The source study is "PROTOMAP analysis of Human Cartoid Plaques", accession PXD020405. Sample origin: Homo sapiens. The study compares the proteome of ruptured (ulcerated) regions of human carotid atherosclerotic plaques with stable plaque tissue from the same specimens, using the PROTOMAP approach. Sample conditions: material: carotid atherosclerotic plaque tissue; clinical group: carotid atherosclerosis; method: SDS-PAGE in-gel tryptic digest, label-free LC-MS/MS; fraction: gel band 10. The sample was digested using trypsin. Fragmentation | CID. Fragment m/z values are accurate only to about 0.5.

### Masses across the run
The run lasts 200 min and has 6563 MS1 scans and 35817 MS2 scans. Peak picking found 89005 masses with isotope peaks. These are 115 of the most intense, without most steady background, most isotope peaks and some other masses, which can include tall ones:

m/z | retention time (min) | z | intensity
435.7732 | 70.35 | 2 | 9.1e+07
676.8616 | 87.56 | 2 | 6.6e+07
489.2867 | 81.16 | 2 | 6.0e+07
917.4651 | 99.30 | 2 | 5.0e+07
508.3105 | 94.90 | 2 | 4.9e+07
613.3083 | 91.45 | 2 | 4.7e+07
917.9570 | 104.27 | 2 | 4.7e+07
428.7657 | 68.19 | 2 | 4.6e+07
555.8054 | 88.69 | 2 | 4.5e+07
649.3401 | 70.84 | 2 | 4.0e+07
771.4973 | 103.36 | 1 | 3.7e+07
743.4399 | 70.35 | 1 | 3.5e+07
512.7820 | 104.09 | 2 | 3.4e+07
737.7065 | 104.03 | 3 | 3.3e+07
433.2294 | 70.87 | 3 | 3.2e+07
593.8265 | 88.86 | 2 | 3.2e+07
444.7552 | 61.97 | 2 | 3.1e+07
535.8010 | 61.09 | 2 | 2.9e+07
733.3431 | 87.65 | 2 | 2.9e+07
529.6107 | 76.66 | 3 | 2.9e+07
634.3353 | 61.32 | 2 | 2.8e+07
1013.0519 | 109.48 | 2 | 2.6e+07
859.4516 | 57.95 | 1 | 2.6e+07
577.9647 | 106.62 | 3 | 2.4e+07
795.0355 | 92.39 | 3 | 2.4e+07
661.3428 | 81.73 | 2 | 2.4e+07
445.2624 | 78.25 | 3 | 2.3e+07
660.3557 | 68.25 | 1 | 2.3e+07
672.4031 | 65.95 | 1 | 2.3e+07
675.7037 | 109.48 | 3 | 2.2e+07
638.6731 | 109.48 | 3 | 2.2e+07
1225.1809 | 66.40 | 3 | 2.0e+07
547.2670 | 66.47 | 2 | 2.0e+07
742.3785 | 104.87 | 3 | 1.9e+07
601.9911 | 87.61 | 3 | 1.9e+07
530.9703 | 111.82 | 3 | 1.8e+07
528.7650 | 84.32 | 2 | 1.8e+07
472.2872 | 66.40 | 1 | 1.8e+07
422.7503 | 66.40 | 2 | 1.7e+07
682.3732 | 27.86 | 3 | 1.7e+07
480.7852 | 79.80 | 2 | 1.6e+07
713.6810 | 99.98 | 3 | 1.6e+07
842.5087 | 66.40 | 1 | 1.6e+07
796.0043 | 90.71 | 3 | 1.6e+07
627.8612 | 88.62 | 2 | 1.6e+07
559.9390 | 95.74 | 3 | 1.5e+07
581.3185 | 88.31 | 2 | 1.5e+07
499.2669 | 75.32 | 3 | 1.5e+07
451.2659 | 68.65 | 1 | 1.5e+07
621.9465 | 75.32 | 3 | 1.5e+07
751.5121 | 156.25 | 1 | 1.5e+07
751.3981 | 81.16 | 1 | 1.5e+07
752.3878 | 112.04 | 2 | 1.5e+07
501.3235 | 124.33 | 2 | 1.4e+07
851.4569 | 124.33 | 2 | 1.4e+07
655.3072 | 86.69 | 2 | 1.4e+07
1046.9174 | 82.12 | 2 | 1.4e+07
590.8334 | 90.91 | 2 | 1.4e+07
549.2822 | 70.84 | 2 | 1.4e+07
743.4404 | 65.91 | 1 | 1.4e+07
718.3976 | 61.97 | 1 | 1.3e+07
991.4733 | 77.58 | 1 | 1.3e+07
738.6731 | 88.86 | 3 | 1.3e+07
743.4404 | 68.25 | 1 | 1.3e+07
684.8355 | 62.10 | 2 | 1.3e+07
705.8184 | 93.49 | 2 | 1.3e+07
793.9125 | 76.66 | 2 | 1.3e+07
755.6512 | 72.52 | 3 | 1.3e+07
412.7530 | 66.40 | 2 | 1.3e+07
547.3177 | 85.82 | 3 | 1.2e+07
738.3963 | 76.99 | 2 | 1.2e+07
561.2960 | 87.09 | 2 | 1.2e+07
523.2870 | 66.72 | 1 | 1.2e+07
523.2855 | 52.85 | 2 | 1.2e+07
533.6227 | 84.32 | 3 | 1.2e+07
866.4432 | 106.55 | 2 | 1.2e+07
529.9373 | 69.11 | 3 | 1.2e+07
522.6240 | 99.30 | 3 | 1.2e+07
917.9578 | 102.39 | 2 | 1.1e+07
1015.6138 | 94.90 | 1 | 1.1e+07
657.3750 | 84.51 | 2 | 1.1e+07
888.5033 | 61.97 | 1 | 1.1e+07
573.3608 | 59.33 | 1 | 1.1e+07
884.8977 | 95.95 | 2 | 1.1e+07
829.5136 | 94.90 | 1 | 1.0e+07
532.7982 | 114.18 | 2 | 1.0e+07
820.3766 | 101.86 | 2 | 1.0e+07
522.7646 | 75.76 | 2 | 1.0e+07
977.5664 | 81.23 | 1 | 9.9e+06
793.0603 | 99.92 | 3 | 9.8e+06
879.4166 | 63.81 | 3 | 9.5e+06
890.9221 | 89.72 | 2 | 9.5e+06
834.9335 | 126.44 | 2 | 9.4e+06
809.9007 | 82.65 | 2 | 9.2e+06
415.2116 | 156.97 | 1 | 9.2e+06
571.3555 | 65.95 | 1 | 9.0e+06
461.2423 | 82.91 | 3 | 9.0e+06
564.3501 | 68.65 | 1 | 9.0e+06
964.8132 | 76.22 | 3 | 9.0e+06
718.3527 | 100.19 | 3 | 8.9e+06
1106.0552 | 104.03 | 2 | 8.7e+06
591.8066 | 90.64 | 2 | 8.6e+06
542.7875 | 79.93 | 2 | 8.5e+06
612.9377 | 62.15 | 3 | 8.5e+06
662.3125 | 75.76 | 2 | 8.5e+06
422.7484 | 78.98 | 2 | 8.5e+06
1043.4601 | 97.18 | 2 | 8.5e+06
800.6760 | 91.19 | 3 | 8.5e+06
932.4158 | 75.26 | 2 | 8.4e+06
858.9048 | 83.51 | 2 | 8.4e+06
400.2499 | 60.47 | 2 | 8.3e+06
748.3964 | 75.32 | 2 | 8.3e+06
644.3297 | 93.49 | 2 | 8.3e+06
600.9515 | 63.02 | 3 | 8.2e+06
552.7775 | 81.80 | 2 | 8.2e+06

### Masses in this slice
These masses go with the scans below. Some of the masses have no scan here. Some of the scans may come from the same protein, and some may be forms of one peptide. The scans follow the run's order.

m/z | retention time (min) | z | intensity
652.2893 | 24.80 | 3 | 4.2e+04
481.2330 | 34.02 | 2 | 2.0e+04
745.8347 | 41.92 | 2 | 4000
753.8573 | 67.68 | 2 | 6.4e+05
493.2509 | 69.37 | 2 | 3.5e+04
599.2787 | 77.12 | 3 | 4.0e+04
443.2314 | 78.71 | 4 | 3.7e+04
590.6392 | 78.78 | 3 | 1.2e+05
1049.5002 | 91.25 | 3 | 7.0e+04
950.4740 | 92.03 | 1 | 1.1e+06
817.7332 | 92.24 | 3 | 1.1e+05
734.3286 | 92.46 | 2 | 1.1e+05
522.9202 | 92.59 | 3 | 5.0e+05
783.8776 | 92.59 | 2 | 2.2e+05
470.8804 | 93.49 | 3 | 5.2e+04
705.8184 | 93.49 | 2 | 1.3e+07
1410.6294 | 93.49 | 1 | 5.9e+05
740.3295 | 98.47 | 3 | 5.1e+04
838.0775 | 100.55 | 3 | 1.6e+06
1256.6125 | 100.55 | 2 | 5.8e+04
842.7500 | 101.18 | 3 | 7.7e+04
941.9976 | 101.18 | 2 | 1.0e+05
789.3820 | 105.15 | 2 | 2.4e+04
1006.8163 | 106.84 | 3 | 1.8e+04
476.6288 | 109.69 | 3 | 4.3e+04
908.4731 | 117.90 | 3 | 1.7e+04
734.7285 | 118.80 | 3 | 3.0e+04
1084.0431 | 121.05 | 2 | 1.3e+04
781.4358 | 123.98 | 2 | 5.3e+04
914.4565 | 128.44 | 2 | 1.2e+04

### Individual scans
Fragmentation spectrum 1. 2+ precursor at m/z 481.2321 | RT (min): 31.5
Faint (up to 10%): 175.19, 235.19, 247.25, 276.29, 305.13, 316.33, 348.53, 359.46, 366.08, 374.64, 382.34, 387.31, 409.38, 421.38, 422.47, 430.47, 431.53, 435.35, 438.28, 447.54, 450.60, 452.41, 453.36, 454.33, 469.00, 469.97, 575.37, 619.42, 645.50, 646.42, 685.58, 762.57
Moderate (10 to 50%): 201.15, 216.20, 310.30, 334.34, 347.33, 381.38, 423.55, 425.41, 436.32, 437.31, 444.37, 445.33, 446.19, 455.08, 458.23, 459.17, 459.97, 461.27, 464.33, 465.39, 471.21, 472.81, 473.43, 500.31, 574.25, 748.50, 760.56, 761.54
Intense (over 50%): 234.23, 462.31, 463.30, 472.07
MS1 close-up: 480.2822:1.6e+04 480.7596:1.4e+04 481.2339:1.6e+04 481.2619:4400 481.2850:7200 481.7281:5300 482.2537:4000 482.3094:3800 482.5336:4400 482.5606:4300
Peak identities: b2 at 201.15 | y2 at 276.29 | b3 at 316.33 | y7^2+ at 381.38 | b4 at 387.31 | y4 at 461.27 | parent-H2O^2+ at 472.07 | y6 at 646.42
Rank 1: LSDANGQEK
Assignment confidence: 0.99
Protein: Methylcytosine dioxygenase TET2 (TET2, Q6N021)

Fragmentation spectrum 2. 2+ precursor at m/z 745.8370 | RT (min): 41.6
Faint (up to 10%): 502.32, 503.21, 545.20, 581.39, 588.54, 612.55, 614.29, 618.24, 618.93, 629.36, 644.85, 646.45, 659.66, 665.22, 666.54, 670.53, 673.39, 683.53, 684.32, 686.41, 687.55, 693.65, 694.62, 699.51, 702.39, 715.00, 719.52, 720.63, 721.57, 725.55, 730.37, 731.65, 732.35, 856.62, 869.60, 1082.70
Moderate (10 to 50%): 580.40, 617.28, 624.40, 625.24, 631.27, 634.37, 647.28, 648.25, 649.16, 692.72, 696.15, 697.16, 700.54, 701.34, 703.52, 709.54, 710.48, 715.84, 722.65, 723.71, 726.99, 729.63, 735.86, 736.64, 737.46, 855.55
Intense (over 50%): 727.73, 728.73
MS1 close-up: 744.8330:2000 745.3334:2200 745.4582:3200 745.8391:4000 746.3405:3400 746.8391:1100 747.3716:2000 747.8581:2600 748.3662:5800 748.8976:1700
Peak identities: no assignments
Rank 1: not identified

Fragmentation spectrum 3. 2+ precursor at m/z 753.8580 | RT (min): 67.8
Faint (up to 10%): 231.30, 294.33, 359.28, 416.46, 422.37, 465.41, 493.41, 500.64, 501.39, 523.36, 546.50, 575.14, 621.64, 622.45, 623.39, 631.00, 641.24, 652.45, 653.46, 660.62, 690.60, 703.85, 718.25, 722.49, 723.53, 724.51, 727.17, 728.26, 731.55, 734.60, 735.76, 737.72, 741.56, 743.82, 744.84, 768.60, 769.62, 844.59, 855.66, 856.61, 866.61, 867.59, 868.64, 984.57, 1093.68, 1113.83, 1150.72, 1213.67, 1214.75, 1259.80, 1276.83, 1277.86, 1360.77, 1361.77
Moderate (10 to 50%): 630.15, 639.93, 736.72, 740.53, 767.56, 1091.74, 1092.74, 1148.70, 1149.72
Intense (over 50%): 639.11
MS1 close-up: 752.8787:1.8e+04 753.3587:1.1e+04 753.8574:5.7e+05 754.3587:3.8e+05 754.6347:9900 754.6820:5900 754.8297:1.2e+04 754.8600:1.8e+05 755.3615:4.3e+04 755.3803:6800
Peak identities: b2 at 231.30 | y2 at 294.33 | b3 at 359.28 | b4 at 416.46 | y3 at 422.37 | y4 at 523.36 | y9^2+ at 546.50 | y10^2+ at 575.14 | y11-H2O^2+ at 630.15 | y11^2+ at 639.11 | y5 at 652.45 | y5 M+1 at 653.46 | b7-H2O at 722.49 | b7 at 740.53 | b7 M+1 at 741.56 | y6 at 767.56 | y6 M+1 at 768.60 | b8 at 855.66 | b8 M+1 at 856.61 | y7 at 866.61 | y7 M+1 at 867.59 | b9 at 984.57 | y9 at 1091.74 | y9 M+1 at 1092.74 | y10 at 1148.70 | y10 M+1 at 1149.72 | b11 at 1213.67 | b11 M+1 at 1214.75 | y11-NH3 at 1259.80 | y11 at 1276.83 | y11 M+1 at 1277.86 | b12 at 1360.77 | b12 M+1 at 1361.77
Rank 1: TEQGPQVDETQFK
Assignment confidence: 0.99
Protein: Aldehyde dehydrogenase, mitochondrial (ALDH2, P05091)

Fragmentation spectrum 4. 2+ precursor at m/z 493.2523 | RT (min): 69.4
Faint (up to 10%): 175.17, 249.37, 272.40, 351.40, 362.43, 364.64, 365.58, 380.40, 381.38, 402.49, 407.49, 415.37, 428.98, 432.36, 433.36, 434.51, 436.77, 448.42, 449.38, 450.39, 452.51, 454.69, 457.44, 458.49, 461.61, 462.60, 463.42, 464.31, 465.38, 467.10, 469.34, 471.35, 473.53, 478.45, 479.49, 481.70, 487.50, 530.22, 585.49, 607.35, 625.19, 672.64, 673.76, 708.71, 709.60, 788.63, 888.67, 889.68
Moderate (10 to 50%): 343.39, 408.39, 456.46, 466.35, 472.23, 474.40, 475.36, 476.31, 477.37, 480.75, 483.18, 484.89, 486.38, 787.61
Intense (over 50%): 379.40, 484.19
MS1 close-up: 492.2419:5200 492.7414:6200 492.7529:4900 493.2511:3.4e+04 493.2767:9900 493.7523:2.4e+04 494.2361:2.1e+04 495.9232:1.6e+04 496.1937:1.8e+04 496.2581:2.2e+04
Peak identities: y1 at 175.17 | y2 at 272.40 | y3 at 343.39 | y4 at 456.46 | parent-H2O^2+ at 484.19 | b5 at 530.22 | y5 at 585.49 | y6 at 672.64 | y6 M+1 at 673.76 | y7 at 787.61 | y7 M+1 at 788.63 | y8 at 888.67 | y8 M+1 at 889.68
Rank 1: PTDSELAPR
Assignment confidence: 0.95
Protein: Selenoprotein P (SELENOP, P49908)

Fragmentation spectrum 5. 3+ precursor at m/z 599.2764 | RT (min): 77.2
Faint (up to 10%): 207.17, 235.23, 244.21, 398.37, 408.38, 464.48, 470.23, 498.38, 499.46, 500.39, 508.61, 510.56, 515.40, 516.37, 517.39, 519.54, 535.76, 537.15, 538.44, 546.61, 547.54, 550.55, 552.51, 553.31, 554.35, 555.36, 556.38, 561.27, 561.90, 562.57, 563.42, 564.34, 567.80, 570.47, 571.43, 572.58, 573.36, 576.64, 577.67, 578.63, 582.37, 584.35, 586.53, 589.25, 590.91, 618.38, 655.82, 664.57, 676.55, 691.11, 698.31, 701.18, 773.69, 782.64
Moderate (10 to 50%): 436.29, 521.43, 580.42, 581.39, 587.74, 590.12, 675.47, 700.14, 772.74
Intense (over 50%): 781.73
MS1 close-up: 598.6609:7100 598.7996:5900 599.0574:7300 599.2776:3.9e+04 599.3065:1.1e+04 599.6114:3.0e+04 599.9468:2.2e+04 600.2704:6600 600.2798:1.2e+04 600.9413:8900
Peak identities: a2 at 207.17 | y4 at 517.39 | y13^3+ at 521.43 | b10^2+ at 590.12 | y5 at 618.38 | y11^2+ at 664.57 | y6 at 675.47 | y6 M+1 at 676.55 | y12^2+ at 700.14 | y13^2+ at 781.73
Rank 1: SFYANNHC[+71.0371]IGTDLNR
Assignment confidence: 0.45
Protein: Carboxypeptidase B2 (CPB2, Q96IY4), if the peptide is right

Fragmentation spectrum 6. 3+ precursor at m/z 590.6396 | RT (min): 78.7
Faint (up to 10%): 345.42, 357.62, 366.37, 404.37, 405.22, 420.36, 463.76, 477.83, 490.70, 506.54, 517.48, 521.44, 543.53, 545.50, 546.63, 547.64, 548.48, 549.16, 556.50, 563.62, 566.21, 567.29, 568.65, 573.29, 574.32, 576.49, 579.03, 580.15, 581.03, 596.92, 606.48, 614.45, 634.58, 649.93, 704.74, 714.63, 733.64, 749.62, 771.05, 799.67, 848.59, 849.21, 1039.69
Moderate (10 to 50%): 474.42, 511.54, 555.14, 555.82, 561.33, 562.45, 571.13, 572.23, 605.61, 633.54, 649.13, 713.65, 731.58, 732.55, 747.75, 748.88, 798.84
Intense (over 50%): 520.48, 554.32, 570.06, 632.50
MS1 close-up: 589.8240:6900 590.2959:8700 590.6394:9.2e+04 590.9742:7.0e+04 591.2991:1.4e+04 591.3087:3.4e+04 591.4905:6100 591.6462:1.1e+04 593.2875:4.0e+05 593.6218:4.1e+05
Peak identities: y3 at 345.42 | y4 at 474.42 | b9-H2O^2+ at 511.54 | b9^2+ at 520.48 | y5 at 561.33 | y5 M+1 at 562.45 | b10^2+ at 570.06 | b11^2+ at 605.61 | y6-H2O at 614.45 | y6 at 632.50 | y6 M+1 at 633.54 | b12^2+ at 649.13 | b13-H2O^2+ at 704.74 | b13^2+ at 713.65 | y7 at 731.58 | y7 M+1 at 732.55 | b15^2+ at 798.84 | b9 at 1039.69
Rank 1: SKDHEELSLVASEAVR
Assignment confidence: 0.99
Protein: Carboxypeptidase B2 (CPB2, Q96IY4)

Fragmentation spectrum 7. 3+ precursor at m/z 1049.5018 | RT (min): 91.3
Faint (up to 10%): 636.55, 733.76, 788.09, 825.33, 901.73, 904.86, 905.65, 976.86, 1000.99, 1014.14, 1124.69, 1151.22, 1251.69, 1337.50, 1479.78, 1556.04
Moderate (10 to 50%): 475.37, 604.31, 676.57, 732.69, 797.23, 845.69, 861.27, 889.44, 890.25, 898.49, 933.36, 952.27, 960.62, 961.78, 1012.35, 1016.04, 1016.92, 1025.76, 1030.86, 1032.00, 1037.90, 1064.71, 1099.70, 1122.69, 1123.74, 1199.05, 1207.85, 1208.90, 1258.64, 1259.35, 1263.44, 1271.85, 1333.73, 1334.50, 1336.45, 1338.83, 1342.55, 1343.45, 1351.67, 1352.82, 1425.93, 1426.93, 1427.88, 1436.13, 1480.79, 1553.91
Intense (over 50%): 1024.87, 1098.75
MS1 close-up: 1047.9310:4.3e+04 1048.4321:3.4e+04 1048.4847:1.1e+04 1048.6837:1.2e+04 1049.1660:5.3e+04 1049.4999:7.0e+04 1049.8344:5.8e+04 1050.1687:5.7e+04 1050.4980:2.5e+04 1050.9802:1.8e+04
Peak identities: y4 at 475.37 | b13^2+ at 676.57 | y6 or b7 at 732.69 | y7 at 845.69 | y8 at 960.62 | y17^2+ at 976.86 | y18^2+ at 1024.87 | b10 at 1098.75 | b10 M+1 at 1099.70 | y9 at 1123.74 | y9 M+1 at 1124.69 | b23-H2O^2+ at 1263.44 | y11 at 1338.83 | y24^2+ at 1342.55 | b13 at 1351.67 | b13 M+1 at 1352.82 | y12 at 1425.93 | y12 M+1 at 1426.93 | y26^2+ at 1436.13 | b14 at 1480.79 | y13 at 1553.91
Rank 1: FEGEPATHTQPGVQ[+0.9840]LQSNTYDLQESNVR
Assignment confidence: 0.50
Close rivals: FEGEPATHTQPGVQLQ[+0.9840]SNTYDLQESNVR (0.20); FEGEPATHTQPGVQLQSNTYDLQESNVR picked at isotope +1 (0.05)
Protein: Septin-6 (SEPTIN6, Q14141), if the peptide is right

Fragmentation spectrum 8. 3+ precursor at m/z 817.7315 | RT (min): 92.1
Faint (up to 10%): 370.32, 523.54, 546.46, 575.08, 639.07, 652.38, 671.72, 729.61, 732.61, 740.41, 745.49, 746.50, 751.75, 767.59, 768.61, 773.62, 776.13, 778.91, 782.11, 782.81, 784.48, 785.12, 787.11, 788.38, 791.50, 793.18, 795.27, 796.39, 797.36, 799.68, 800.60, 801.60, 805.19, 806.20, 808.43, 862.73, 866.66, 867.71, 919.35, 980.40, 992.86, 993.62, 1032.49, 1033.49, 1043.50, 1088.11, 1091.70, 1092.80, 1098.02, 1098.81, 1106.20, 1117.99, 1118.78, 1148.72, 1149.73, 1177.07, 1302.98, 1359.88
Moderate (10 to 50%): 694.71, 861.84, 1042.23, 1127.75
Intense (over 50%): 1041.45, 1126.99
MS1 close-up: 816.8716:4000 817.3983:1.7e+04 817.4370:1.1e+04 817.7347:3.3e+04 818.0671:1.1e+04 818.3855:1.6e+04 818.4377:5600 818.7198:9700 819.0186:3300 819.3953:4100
Peak identities: b4 at 370.32 | y18^3+ or y12-H2O^2+ at 694.71 | y6 at 767.59 | y6 M+1 at 768.61 | b15-H2O^2+ at 784.48 | y15^2+ at 861.84 | y7 at 866.66 | y18^2+ at 1041.45 | y9 at 1091.70 | y9 M+1 at 1092.80 | y19^2+ at 1098.81 | y20^2+ at 1126.99 | y10 at 1148.72 | y10 M+1 at 1149.73
Rank 1: VVGNPFDSKTEQ[+0.9840]GPQVDETQFK
Assignment confidence: 0.45
Close rivals: VVGNPFDSKTEQGPQ[+0.9840]VDETQFK (0.40)
The peaks do not settle the modification site.
Protein: Aldehyde dehydrogenase, mitochondrial (ALDH2, P05091)

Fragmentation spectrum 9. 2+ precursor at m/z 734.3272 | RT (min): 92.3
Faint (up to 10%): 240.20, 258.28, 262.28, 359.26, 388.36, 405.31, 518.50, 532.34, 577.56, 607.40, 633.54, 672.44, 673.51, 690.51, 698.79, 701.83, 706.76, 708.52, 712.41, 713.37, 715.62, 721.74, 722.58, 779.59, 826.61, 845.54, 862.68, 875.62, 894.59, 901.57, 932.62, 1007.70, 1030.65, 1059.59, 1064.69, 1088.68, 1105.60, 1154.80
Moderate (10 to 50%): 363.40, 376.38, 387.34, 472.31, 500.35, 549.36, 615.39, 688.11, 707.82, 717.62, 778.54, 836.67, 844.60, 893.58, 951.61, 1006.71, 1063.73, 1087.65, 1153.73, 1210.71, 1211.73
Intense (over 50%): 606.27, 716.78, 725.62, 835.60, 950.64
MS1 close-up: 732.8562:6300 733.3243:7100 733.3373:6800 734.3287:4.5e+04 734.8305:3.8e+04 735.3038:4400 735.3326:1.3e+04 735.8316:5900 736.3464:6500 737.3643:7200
Peak identities: b2-H2O at 240.20 | b2 at 258.28 | y2 at 262.28 | y3 at 363.40 | b3-H2O at 387.34 | b3 at 405.31 | b4-H2O at 500.35 | b4 at 518.50 | y4 at 549.36 | y5 or y10^2+ at 606.27 | b5-H2O at 615.39 | b5 at 633.54 | b6-H2O at 672.44 | b6 at 690.51 | parent-H2O^2+ at 725.62 | y6 at 778.54 | y6 M+1 at 779.59 | y7 at 835.60 | y7 M+1 at 836.67 | b7-H2O at 844.60 | b7 at 862.68 | b8-H2O at 901.57 | y8-H2O at 932.62 | y8 at 950.64 | y8 M+1 at 951.61 | y9 at 1063.73 | y9 M+1 at 1064.69 | b9-H2O at 1087.65 | b9 at 1105.60 | y10 at 1210.71 | y10 M+1 at 1211.73
Rank 1: EQFLDGD[+57.0215]GWTSR
Assignment confidence: 0.90
Protein: Calreticulin (CALR, P27797)

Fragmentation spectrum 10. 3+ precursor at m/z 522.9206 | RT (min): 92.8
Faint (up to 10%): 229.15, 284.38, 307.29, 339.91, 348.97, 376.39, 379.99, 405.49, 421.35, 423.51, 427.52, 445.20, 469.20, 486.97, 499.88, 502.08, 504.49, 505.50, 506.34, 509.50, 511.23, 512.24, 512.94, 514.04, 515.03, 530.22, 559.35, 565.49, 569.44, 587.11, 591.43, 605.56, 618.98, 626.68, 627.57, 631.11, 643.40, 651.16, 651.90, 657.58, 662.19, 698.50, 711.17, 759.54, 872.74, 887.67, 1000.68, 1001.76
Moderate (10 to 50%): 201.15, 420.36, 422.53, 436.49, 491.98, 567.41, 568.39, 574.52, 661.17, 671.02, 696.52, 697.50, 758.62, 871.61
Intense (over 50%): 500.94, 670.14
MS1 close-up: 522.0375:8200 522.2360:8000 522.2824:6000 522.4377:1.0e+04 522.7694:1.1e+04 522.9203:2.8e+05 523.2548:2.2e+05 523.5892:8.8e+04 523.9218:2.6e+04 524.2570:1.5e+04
Peak identities: a2 at 201.15 | b2 at 229.15 | y4^2+ at 284.38 | y2 at 307.29 | y5^2+ at 348.97 | b6^2+ at 379.99 | y6^2+ at 405.49 | y3 at 420.36 | y3 M+1 at 421.35 | b7^2+ at 436.49 | b8-H2O^2+ at 491.98 | b8^2+ at 500.94 | y4 at 567.41 | y4 M+1 at 568.39 | b9^2+ at 574.52 | y9^2+ at 605.56 | b10^2+ at 631.11 | b5 at 643.40 | y10-H2O^2+ at 661.17 | y10^2+ at 670.14 | y5 at 696.52 | y5 M+1 at 697.50 | b11^2+ at 711.17 | b6 at 758.62 | b6 M+1 at 759.54 | b7 at 871.61 | b7 M+1 at 872.74 | b8 at 1000.68
Rank 1: DIEREDIEFIC[+57.0215]K
Assignment confidence: 0.99
Protein: T-complex protein 1 subunit delta (CCT4, P50991)

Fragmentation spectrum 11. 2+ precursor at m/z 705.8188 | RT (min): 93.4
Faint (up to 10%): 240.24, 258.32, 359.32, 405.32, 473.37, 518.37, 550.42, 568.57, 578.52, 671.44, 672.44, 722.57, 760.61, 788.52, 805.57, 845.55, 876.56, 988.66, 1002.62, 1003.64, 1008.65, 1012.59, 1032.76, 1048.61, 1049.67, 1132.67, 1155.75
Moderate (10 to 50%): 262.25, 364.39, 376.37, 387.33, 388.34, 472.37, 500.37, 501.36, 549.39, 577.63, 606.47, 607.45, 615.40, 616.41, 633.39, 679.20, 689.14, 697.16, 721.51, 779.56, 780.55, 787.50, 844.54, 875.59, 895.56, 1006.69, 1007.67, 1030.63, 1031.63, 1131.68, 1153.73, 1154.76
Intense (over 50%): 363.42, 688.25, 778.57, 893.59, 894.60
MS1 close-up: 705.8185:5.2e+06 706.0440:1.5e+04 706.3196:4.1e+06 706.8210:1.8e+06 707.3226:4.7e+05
Against scan 9, this peptide measures about 57.02 Da lighter. Recurring here: that scan's b2, b3, b4, b5, y2, y3 and y4. Shifted by that mass: scan 9's b7 to 805.57, b9 to 1048.61, y6 to 721.51, y7 to 778.57, y8 to 893.59.
Peak identities: b2-H2O at 240.24 | b2 at 258.32 | y2 at 262.25 | y3 at 363.42 | y3 M+1 at 364.39 | b3-H2O at 387.33 | b3 at 405.32 | b4-H2O at 500.37 | b4 at 518.37 | y4 at 549.39 | y4 M+1 at 550.42 | y10-H2O^2+ at 568.57 | y10^2+ at 577.63 | y5 at 606.47 | y5 M+1 at 607.45 | b5-H2O at 615.40 | b5 at 633.39 | b6-H2O at 672.44 | parent-H2O^2+ at 697.16 | y6 at 721.51 | y6 M+1 at 722.57 | y7-H2O at 760.61 | y7 at 778.57 | y7 M+1 at 779.56 | b7-H2O at 787.50 | b7 at 805.57 | b8-H2O at 844.54 | y8-H2O at 875.59 | y8 at 893.59 | y8 M+1 at 894.60 | y9-H2O at 988.66 | y9 at 1006.69 | y9 M+1 at 1007.67 | b9-H2O at 1030.63 | b9 at 1048.61 | b10-H2O at 1131.68 | y10 at 1153.73 | y10 M+1 at 1154.76
Rank 1: EQFLDGDGWTSR
Assignment confidence: 0.99
Protein: Calreticulin (CALR, P27797)

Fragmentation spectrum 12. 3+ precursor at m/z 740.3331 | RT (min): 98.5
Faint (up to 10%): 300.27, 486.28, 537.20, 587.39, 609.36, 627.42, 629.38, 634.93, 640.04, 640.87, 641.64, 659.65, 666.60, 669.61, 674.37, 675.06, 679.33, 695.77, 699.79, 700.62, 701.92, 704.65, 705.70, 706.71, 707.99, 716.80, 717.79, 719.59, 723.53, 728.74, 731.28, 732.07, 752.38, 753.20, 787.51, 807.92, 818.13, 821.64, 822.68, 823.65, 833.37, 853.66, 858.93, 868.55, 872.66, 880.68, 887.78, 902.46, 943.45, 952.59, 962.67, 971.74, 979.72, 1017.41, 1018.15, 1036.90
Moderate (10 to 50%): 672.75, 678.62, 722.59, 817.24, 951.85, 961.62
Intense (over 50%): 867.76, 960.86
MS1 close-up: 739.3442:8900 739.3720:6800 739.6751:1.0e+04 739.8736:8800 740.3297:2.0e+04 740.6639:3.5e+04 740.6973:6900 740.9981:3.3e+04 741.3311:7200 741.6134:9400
Peak identities: b3 at 300.27 | b4 at 486.28 | y4 at 537.20 | y16-H2O^3+ or y16-NH3^3+ at 672.75 | y11^2+ at 674.37 | y16^3+ at 678.62 | y12^2+ at 752.38 | y6 at 787.51 | y13^2+ at 817.24 | y14^2+ at 867.76 | b7 at 872.66 | y15^2+ at 960.86
Rank 1: DAIWTERPFNSDSYSEC[+71.0371]K
Assignment confidence: 0.70
Protein: Target of Nesh-SH3 (ABI3BP, Q7Z7G0), if the peptide is right

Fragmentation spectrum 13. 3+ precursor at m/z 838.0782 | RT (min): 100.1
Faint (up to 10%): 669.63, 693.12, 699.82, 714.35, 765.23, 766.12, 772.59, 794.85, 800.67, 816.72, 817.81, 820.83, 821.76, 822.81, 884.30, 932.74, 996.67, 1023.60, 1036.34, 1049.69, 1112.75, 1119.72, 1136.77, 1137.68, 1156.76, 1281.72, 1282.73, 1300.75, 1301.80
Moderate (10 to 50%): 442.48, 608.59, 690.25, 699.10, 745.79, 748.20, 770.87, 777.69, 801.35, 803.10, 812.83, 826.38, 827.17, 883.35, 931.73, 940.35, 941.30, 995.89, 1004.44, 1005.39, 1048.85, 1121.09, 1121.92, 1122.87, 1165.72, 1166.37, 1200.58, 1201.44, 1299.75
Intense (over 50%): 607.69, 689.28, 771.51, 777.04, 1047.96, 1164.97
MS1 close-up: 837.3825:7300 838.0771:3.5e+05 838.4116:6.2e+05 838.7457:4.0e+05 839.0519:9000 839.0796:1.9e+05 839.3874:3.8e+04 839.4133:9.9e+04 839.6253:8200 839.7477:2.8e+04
Peak identities: y4 at 442.48 | y11^2+ at 607.69 | y12^2+ at 689.28 | b12^2+ or y18^3+ at 699.10 | y13^2+ at 745.79 | y20^3+ at 777.04 | y14^2+ at 803.10 | y15^2+ at 883.35 | y8 or y16-NH3^2+ at 931.73 | y16^2+ at 940.35 | y17^2+ at 1004.44 | b9 at 1023.60 | y18^2+ at 1047.96 | y19^2+ at 1121.09 | y20^2+ at 1164.97 | b11 at 1299.75 | b11 M+1 at 1300.75
Rank 1: IASFSQNC[+57.0215]DIYPGKDFVQPPTK
Assignment confidence: 0.99
Protein: Kininogen-1 (KNG1, P01042)

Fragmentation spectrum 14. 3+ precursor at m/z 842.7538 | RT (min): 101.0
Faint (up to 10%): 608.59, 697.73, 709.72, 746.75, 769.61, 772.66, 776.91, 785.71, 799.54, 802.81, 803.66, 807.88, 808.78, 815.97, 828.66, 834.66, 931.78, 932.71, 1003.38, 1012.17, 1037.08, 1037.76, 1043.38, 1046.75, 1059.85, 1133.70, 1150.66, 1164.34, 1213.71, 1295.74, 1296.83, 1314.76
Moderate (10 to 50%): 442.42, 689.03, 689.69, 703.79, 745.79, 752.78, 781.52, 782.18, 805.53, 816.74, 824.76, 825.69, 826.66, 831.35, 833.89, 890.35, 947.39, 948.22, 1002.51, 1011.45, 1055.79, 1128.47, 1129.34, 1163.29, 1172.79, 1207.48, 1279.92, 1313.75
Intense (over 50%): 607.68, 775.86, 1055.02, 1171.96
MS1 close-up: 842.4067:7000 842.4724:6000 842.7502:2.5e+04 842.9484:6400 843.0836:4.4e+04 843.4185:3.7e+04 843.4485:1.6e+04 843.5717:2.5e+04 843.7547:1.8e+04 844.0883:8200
Peak identities: no assignments
Rank 1: unidentified

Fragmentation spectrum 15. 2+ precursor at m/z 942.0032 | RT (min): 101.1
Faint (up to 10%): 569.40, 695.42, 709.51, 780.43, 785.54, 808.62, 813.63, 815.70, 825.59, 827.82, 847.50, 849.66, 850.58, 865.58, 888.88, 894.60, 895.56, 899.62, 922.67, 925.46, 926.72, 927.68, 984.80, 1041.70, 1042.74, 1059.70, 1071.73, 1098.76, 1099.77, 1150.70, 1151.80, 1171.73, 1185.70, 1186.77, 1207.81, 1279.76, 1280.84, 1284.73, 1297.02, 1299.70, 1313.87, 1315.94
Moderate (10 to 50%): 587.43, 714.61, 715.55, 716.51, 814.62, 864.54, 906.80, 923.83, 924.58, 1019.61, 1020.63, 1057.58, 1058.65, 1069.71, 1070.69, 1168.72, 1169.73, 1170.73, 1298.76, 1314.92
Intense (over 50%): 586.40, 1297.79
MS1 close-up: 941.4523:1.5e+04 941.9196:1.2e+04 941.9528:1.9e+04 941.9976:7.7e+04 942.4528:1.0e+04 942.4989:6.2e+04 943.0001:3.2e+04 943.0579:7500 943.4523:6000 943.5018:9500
Peak identities: no assignments
Rank 1: none found

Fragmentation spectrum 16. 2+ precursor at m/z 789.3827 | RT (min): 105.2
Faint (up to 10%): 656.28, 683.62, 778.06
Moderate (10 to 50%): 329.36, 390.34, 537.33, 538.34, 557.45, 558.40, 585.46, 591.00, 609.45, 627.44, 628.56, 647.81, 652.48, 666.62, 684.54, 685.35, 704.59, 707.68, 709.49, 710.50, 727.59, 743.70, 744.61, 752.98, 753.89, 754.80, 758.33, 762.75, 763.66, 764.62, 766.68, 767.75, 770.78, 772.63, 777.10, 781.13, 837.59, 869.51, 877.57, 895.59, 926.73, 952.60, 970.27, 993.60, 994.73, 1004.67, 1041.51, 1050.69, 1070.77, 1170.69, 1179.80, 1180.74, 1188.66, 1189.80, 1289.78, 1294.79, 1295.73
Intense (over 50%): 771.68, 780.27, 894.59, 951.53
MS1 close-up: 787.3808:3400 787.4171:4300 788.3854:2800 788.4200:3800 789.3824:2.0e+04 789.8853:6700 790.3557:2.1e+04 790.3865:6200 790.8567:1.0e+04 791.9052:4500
Peak identities: y3 at 390.34 | y4 at 537.33 | y4 M+1 at 538.34 | a5 at 557.45 | b5 at 585.46 | y5 at 652.48 | b6 at 684.54 | y11^2+ at 704.59 | parent-H2O^2+ at 780.27 | y7 at 894.59 | y7 M+1 at 895.59 | b8 at 926.73 | y8 at 993.60 | y8 M+1 at 994.73 | b9 at 1041.51 | b10-H2O at 1170.69 | y9 at 1179.80 | y9 M+1 at 1180.74 | b10 at 1188.66 | b10 M+1 at 1189.80 | b11 at 1289.78 | y10 at 1294.79 | y10 M+1 at 1295.73
Rank 1: GLIDE[+57.0215]VNQDFTNR
Assignment confidence: 0.60
Close rivals: GLID[+57.0215]EVNQDFTNR (0.15)
The peaks do not settle the modification site.
Protein: Fibrinogen alpha chain (FGA, P02671), if the peptide is right

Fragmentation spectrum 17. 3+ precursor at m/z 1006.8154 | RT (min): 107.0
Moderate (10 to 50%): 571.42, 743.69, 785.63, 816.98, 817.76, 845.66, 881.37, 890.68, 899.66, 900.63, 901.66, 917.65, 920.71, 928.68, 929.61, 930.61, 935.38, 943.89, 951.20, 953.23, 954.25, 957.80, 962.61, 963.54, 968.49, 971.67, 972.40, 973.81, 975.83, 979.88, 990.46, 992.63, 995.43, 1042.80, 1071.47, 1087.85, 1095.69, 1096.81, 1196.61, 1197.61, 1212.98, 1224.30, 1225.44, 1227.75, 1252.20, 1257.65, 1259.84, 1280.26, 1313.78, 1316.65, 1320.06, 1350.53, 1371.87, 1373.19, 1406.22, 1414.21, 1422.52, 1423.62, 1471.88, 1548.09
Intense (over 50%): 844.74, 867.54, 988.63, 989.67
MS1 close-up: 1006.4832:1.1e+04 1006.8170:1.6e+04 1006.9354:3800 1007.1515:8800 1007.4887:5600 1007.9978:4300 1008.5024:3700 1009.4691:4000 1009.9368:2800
Peak identities: b5 at 571.42 | y6 at 743.69 | y7 at 844.74 | y7 M+1 at 845.66 | a8 at 900.63 | b8 at 928.68 | y8 at 957.80 | y17^2+ at 995.43 | b11 at 1257.65 | b23^2+ at 1316.65 | y11 at 1320.06 | b12 at 1371.87 | b24^2+ at 1373.19
Rank 1: VKNNDPEMTEVNVNN[+0.9840]SDC[+57.0215]ITNEILVR
Assignment confidence: 0.35
Close rivals: VKNNDPEMTEVN[+0.9840]VNNSDC[+57.0215]ITNEILVR (0.25); VKNNDPEMTEVNVN[+0.9840]NSDC[+57.0215]ITNEILVR (0.25)
The peaks do not settle the modification site.
Protein: Leiomodin-1 (LMOD1, P29536)

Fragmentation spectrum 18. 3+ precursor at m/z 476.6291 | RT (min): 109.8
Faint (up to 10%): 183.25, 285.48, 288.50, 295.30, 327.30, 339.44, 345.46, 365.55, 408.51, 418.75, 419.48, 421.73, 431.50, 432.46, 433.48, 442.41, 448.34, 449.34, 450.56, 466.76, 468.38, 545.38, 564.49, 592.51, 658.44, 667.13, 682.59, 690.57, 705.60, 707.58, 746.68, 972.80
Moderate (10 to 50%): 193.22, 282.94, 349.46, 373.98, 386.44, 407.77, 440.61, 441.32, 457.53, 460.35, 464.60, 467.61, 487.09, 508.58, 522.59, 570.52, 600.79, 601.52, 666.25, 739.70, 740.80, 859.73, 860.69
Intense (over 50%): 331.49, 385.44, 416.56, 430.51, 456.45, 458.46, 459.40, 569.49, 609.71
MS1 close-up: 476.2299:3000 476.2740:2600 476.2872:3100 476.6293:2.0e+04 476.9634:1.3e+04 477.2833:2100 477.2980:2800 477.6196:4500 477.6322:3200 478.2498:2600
Peak identities: no assignments
Rank 1: unassigned

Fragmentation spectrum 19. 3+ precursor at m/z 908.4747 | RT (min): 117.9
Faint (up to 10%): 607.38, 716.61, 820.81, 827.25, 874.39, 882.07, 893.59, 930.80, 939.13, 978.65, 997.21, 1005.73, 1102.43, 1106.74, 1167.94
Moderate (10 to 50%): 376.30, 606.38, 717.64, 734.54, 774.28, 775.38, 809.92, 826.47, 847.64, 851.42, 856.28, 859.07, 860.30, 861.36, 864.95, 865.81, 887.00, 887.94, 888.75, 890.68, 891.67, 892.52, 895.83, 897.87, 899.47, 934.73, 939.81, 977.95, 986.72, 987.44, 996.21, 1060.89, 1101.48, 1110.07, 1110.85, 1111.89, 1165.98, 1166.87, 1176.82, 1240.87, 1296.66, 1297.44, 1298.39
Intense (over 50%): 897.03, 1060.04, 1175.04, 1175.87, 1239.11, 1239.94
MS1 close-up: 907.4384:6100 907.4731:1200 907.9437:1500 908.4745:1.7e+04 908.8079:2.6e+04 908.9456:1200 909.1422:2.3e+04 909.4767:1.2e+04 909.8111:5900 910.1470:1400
Peak identities: y3 at 376.30 | y5 at 606.38 | y5 M+1 at 607.38 | b14^2+ at 717.64 | b15^2+ at 774.28 | b16^2+ at 809.92 | b25^3+ at 864.95 | b18^2+ at 895.83 | b19^2+ at 939.13 | b20-H2O^2+ at 986.72 | y9 or y20-H2O^2+ at 1005.73 | b21^2+ at 1060.04 | b22^2+ at 1110.07 | b23^2+ at 1175.04 | b24^2+ at 1239.11 | b25^2+ at 1296.66
Rank 1: M[+15.9949]QLHGIAQPVTAVALATASLQTEKDN
Assignment confidence: 0.98
Protein: GA-binding protein alpha chain (GABPA, Q06546)

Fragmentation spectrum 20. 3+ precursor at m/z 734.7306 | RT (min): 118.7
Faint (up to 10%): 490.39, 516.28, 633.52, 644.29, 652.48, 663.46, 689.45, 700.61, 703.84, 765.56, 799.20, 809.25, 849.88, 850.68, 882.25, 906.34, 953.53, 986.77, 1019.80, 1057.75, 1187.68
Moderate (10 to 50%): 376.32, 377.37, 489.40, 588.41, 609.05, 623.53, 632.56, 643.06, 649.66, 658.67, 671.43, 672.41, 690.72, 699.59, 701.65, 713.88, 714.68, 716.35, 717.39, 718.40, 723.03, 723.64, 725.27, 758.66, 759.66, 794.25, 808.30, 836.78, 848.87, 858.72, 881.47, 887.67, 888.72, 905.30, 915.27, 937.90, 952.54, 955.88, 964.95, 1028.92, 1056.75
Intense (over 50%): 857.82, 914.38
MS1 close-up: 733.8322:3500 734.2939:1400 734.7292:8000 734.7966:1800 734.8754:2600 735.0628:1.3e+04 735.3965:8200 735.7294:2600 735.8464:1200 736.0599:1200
Peak identities: y3 at 376.32 | y3 M+1 at 377.37 | y4 at 489.40 | y4 M+1 at 490.39 | y5 at 588.41 | b11^2+ at 609.05 | b12^2+ at 658.67 | b7 at 699.59 | y6 at 701.65 | b13^2+ at 723.03 | y7 at 758.66 | y7 M+1 at 759.66 | b16^2+ at 857.82 | y8 at 887.67 | y8 M+1 at 888.72 | b17^2+ at 914.38 | y17^2+ at 952.54 | y9 at 986.77 | b19-H2O^2+ at 1019.80 | b19^2+ or y19-H2O^2+ at 1028.92
Rank 1: KLGGTID[+14.0157]DC[+57.0215]ELVEGLVLTQK
Assignment confidence: 0.40
Close rivals: KLGGTIDD[+14.0157]C[+57.0215]ELVEGLVLTQK (0.20); KLGGTIDDC[+57.0215]E[+14.0157]LVEGLVLTQK (0.15); K[+14.0157]LGGTIDDC[+57.0215]ELVEGLVLTQK (0.05)
The peaks do not settle the modification site.
Protein: T-complex protein 1 subunit delta (CCT4, P50991)

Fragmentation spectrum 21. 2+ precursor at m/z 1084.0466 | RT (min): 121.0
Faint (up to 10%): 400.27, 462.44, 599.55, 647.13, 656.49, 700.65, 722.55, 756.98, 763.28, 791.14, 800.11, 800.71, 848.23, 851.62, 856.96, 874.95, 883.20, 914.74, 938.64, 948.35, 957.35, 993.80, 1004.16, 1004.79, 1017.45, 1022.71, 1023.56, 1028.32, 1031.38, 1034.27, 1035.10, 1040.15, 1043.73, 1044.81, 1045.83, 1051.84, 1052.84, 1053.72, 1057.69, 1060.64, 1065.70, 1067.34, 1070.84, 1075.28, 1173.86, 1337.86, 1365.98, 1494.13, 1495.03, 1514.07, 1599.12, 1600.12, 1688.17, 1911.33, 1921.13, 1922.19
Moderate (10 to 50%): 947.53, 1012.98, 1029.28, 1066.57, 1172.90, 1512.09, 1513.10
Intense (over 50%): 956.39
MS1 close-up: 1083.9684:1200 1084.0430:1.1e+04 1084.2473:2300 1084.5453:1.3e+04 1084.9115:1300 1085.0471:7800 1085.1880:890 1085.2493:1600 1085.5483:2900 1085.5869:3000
Peak identities: y4 at 462.44 | y5 at 599.55 | b6 at 656.49 | y6 at 700.65 | y14^2+ at 800.11 | y8 at 914.74 | y17^2+ at 956.39 | y18^2+ at 1012.98 | y9 at 1043.73 | y9 M+1 at 1044.81 | parent-H2O^2+ at 1075.28 | y10 at 1172.90 | y10 M+1 at 1173.86 | b12-NH3 at 1337.86 | y13-H2O at 1494.13 | y13-NH3 at 1495.03 | y13 at 1512.09 | y13 M+1 at 1513.10 | y14 at 1599.12 | y14 M+1 at 1600.12 | b15-H2O at 1688.17 | y17 at 1911.33
Rank 1: [+27.9949]-DIPTNSPELEETLTHTITK
Assignment confidence: 0.90
Protein: Kininogen-1 (KNG1, P01042)

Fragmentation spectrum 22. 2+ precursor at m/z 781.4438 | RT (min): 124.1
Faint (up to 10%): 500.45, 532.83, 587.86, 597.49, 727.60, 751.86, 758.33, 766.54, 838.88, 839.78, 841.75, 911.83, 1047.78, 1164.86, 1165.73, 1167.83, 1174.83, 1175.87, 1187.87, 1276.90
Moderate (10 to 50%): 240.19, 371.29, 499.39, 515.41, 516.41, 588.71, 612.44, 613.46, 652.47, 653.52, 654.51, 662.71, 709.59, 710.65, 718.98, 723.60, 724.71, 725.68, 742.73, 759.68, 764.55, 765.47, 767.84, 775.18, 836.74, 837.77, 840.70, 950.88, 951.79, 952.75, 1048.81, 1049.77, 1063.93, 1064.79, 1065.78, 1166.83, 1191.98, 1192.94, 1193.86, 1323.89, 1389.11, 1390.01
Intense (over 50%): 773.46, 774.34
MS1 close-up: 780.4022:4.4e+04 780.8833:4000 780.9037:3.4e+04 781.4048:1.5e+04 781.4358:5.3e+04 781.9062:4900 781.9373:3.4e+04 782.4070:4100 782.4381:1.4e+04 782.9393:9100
Peak identities: no assignments
Rank 1: unknown

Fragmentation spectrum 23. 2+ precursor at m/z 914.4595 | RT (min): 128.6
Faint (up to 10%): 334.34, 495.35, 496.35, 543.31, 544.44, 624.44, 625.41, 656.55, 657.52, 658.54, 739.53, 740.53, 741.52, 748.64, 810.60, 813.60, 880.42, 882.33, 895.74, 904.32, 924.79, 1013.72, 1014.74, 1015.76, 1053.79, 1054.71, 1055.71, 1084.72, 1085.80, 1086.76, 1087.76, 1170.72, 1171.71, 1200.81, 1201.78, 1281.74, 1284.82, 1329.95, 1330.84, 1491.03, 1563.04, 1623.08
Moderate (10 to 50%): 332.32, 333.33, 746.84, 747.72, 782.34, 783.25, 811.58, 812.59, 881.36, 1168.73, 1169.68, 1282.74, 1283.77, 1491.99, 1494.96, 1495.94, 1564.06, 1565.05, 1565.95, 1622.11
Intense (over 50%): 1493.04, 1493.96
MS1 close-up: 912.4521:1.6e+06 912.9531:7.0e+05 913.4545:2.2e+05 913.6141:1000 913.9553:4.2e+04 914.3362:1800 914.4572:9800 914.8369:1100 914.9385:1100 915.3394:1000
Peak identities: b10 at 1201.78
Rank 1: KLQKQDC[+57.0215]SVNMTTFK
Assignment confidence: 0.60
Protein: Intermembrane lipid transfer protein VPS13A (VPS13A, Q96RL7), if the peptide is right

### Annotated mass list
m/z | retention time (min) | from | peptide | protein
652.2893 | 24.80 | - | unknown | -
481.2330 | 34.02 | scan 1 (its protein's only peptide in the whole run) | LSDANGQEK | TET2 (rests on one peptide)
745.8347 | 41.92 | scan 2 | unknown | -
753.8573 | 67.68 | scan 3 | TEQGPQVDETQFK | ALDH2
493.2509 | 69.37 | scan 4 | PTDSELAPR | SELENOP
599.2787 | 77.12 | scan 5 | SFYANNHC[+71.0371]IGTDLNR (only a guess) | CPB2, if the peptide is right
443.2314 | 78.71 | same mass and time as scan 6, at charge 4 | SKDHEELSLVASEAVR | CPB2
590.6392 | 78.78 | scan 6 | SKDHEELSLVASEAVR | CPB2
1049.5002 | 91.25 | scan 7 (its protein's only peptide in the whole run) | FEGEPATHTQPGVQ[+0.9840]LQSNTYDLQESNVR (uncertain) | SEPTIN6, if the peptide is right (rests on one peptide)
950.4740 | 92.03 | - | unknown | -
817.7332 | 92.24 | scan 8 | VVGNPFDSKTEQ[+0.9840]GPQVDETQFK (site uncertain) | ALDH2
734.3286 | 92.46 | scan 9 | EQFLDGD[+57.0215]GWTSR | CALR
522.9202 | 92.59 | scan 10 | DIEREDIEFIC[+57.0215]K | CCT4
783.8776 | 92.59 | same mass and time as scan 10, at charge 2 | DIEREDIEFIC[+57.0215]K | CCT4
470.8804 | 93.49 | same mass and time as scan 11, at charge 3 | EQFLDGDGWTSR | CALR
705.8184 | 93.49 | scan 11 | EQFLDGDGWTSR | CALR
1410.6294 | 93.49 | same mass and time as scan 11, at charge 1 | EQFLDGDGWTSR | CALR
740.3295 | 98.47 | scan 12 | DAIWTERPFNSDSYSEC[+71.0371]K (uncertain) | ABI3BP, if the peptide is right
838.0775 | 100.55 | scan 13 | IASFSQNC[+57.0215]DIYPGKDFVQPPTK | KNG1
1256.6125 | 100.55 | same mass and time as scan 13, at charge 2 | IASFSQNC[+57.0215]DIYPGKDFVQPPTK | KNG1
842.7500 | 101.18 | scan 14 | unknown | -
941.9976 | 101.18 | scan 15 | unknown | -
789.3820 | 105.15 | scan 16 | GLIDE[+57.0215]VNQDFTNR (uncertain) | FGA, if the peptide is right
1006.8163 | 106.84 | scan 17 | VKNNDPEMTEVNVNN[+0.9840]SDC[+57.0215]ITNEILVR (site uncertain) | LMOD1
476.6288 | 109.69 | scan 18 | unknown | -
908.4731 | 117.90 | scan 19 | M[+15.9949]QLHGIAQPVTAVALATASLQTEKDN | GABPA
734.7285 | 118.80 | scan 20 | KLGGTID[+14.0157]DC[+57.0215]ELVEGLVLTQK (site uncertain) | CCT4
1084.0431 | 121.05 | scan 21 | [+27.9949]-DIPTNSPELEETLTHTITK | KNG1
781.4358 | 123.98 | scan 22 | unknown | -
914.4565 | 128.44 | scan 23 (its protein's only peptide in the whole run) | KLQKQDC[+57.0215]SVNMTTFK (uncertain) | VPS13A, if the peptide is right (rests on one peptide)

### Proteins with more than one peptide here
- Scans 3 and 8: 2 peptides of Aldehyde dehydrogenase, mitochondrial (ALDH2, P05091). These scans cover residues 347-368 of its 517 residues.
- Scans 10 and 20: 2 peptides of T-complex protein 1 subunit delta (CCT4, P50991). These scans cover residues 213-232 and 327-338 of its 539 residues.
- Scans 13 and 21: 2 peptides of Kininogen-1 (KNG1, P01042). These scans cover residues 241-262 and 270-288 of its 644 residues.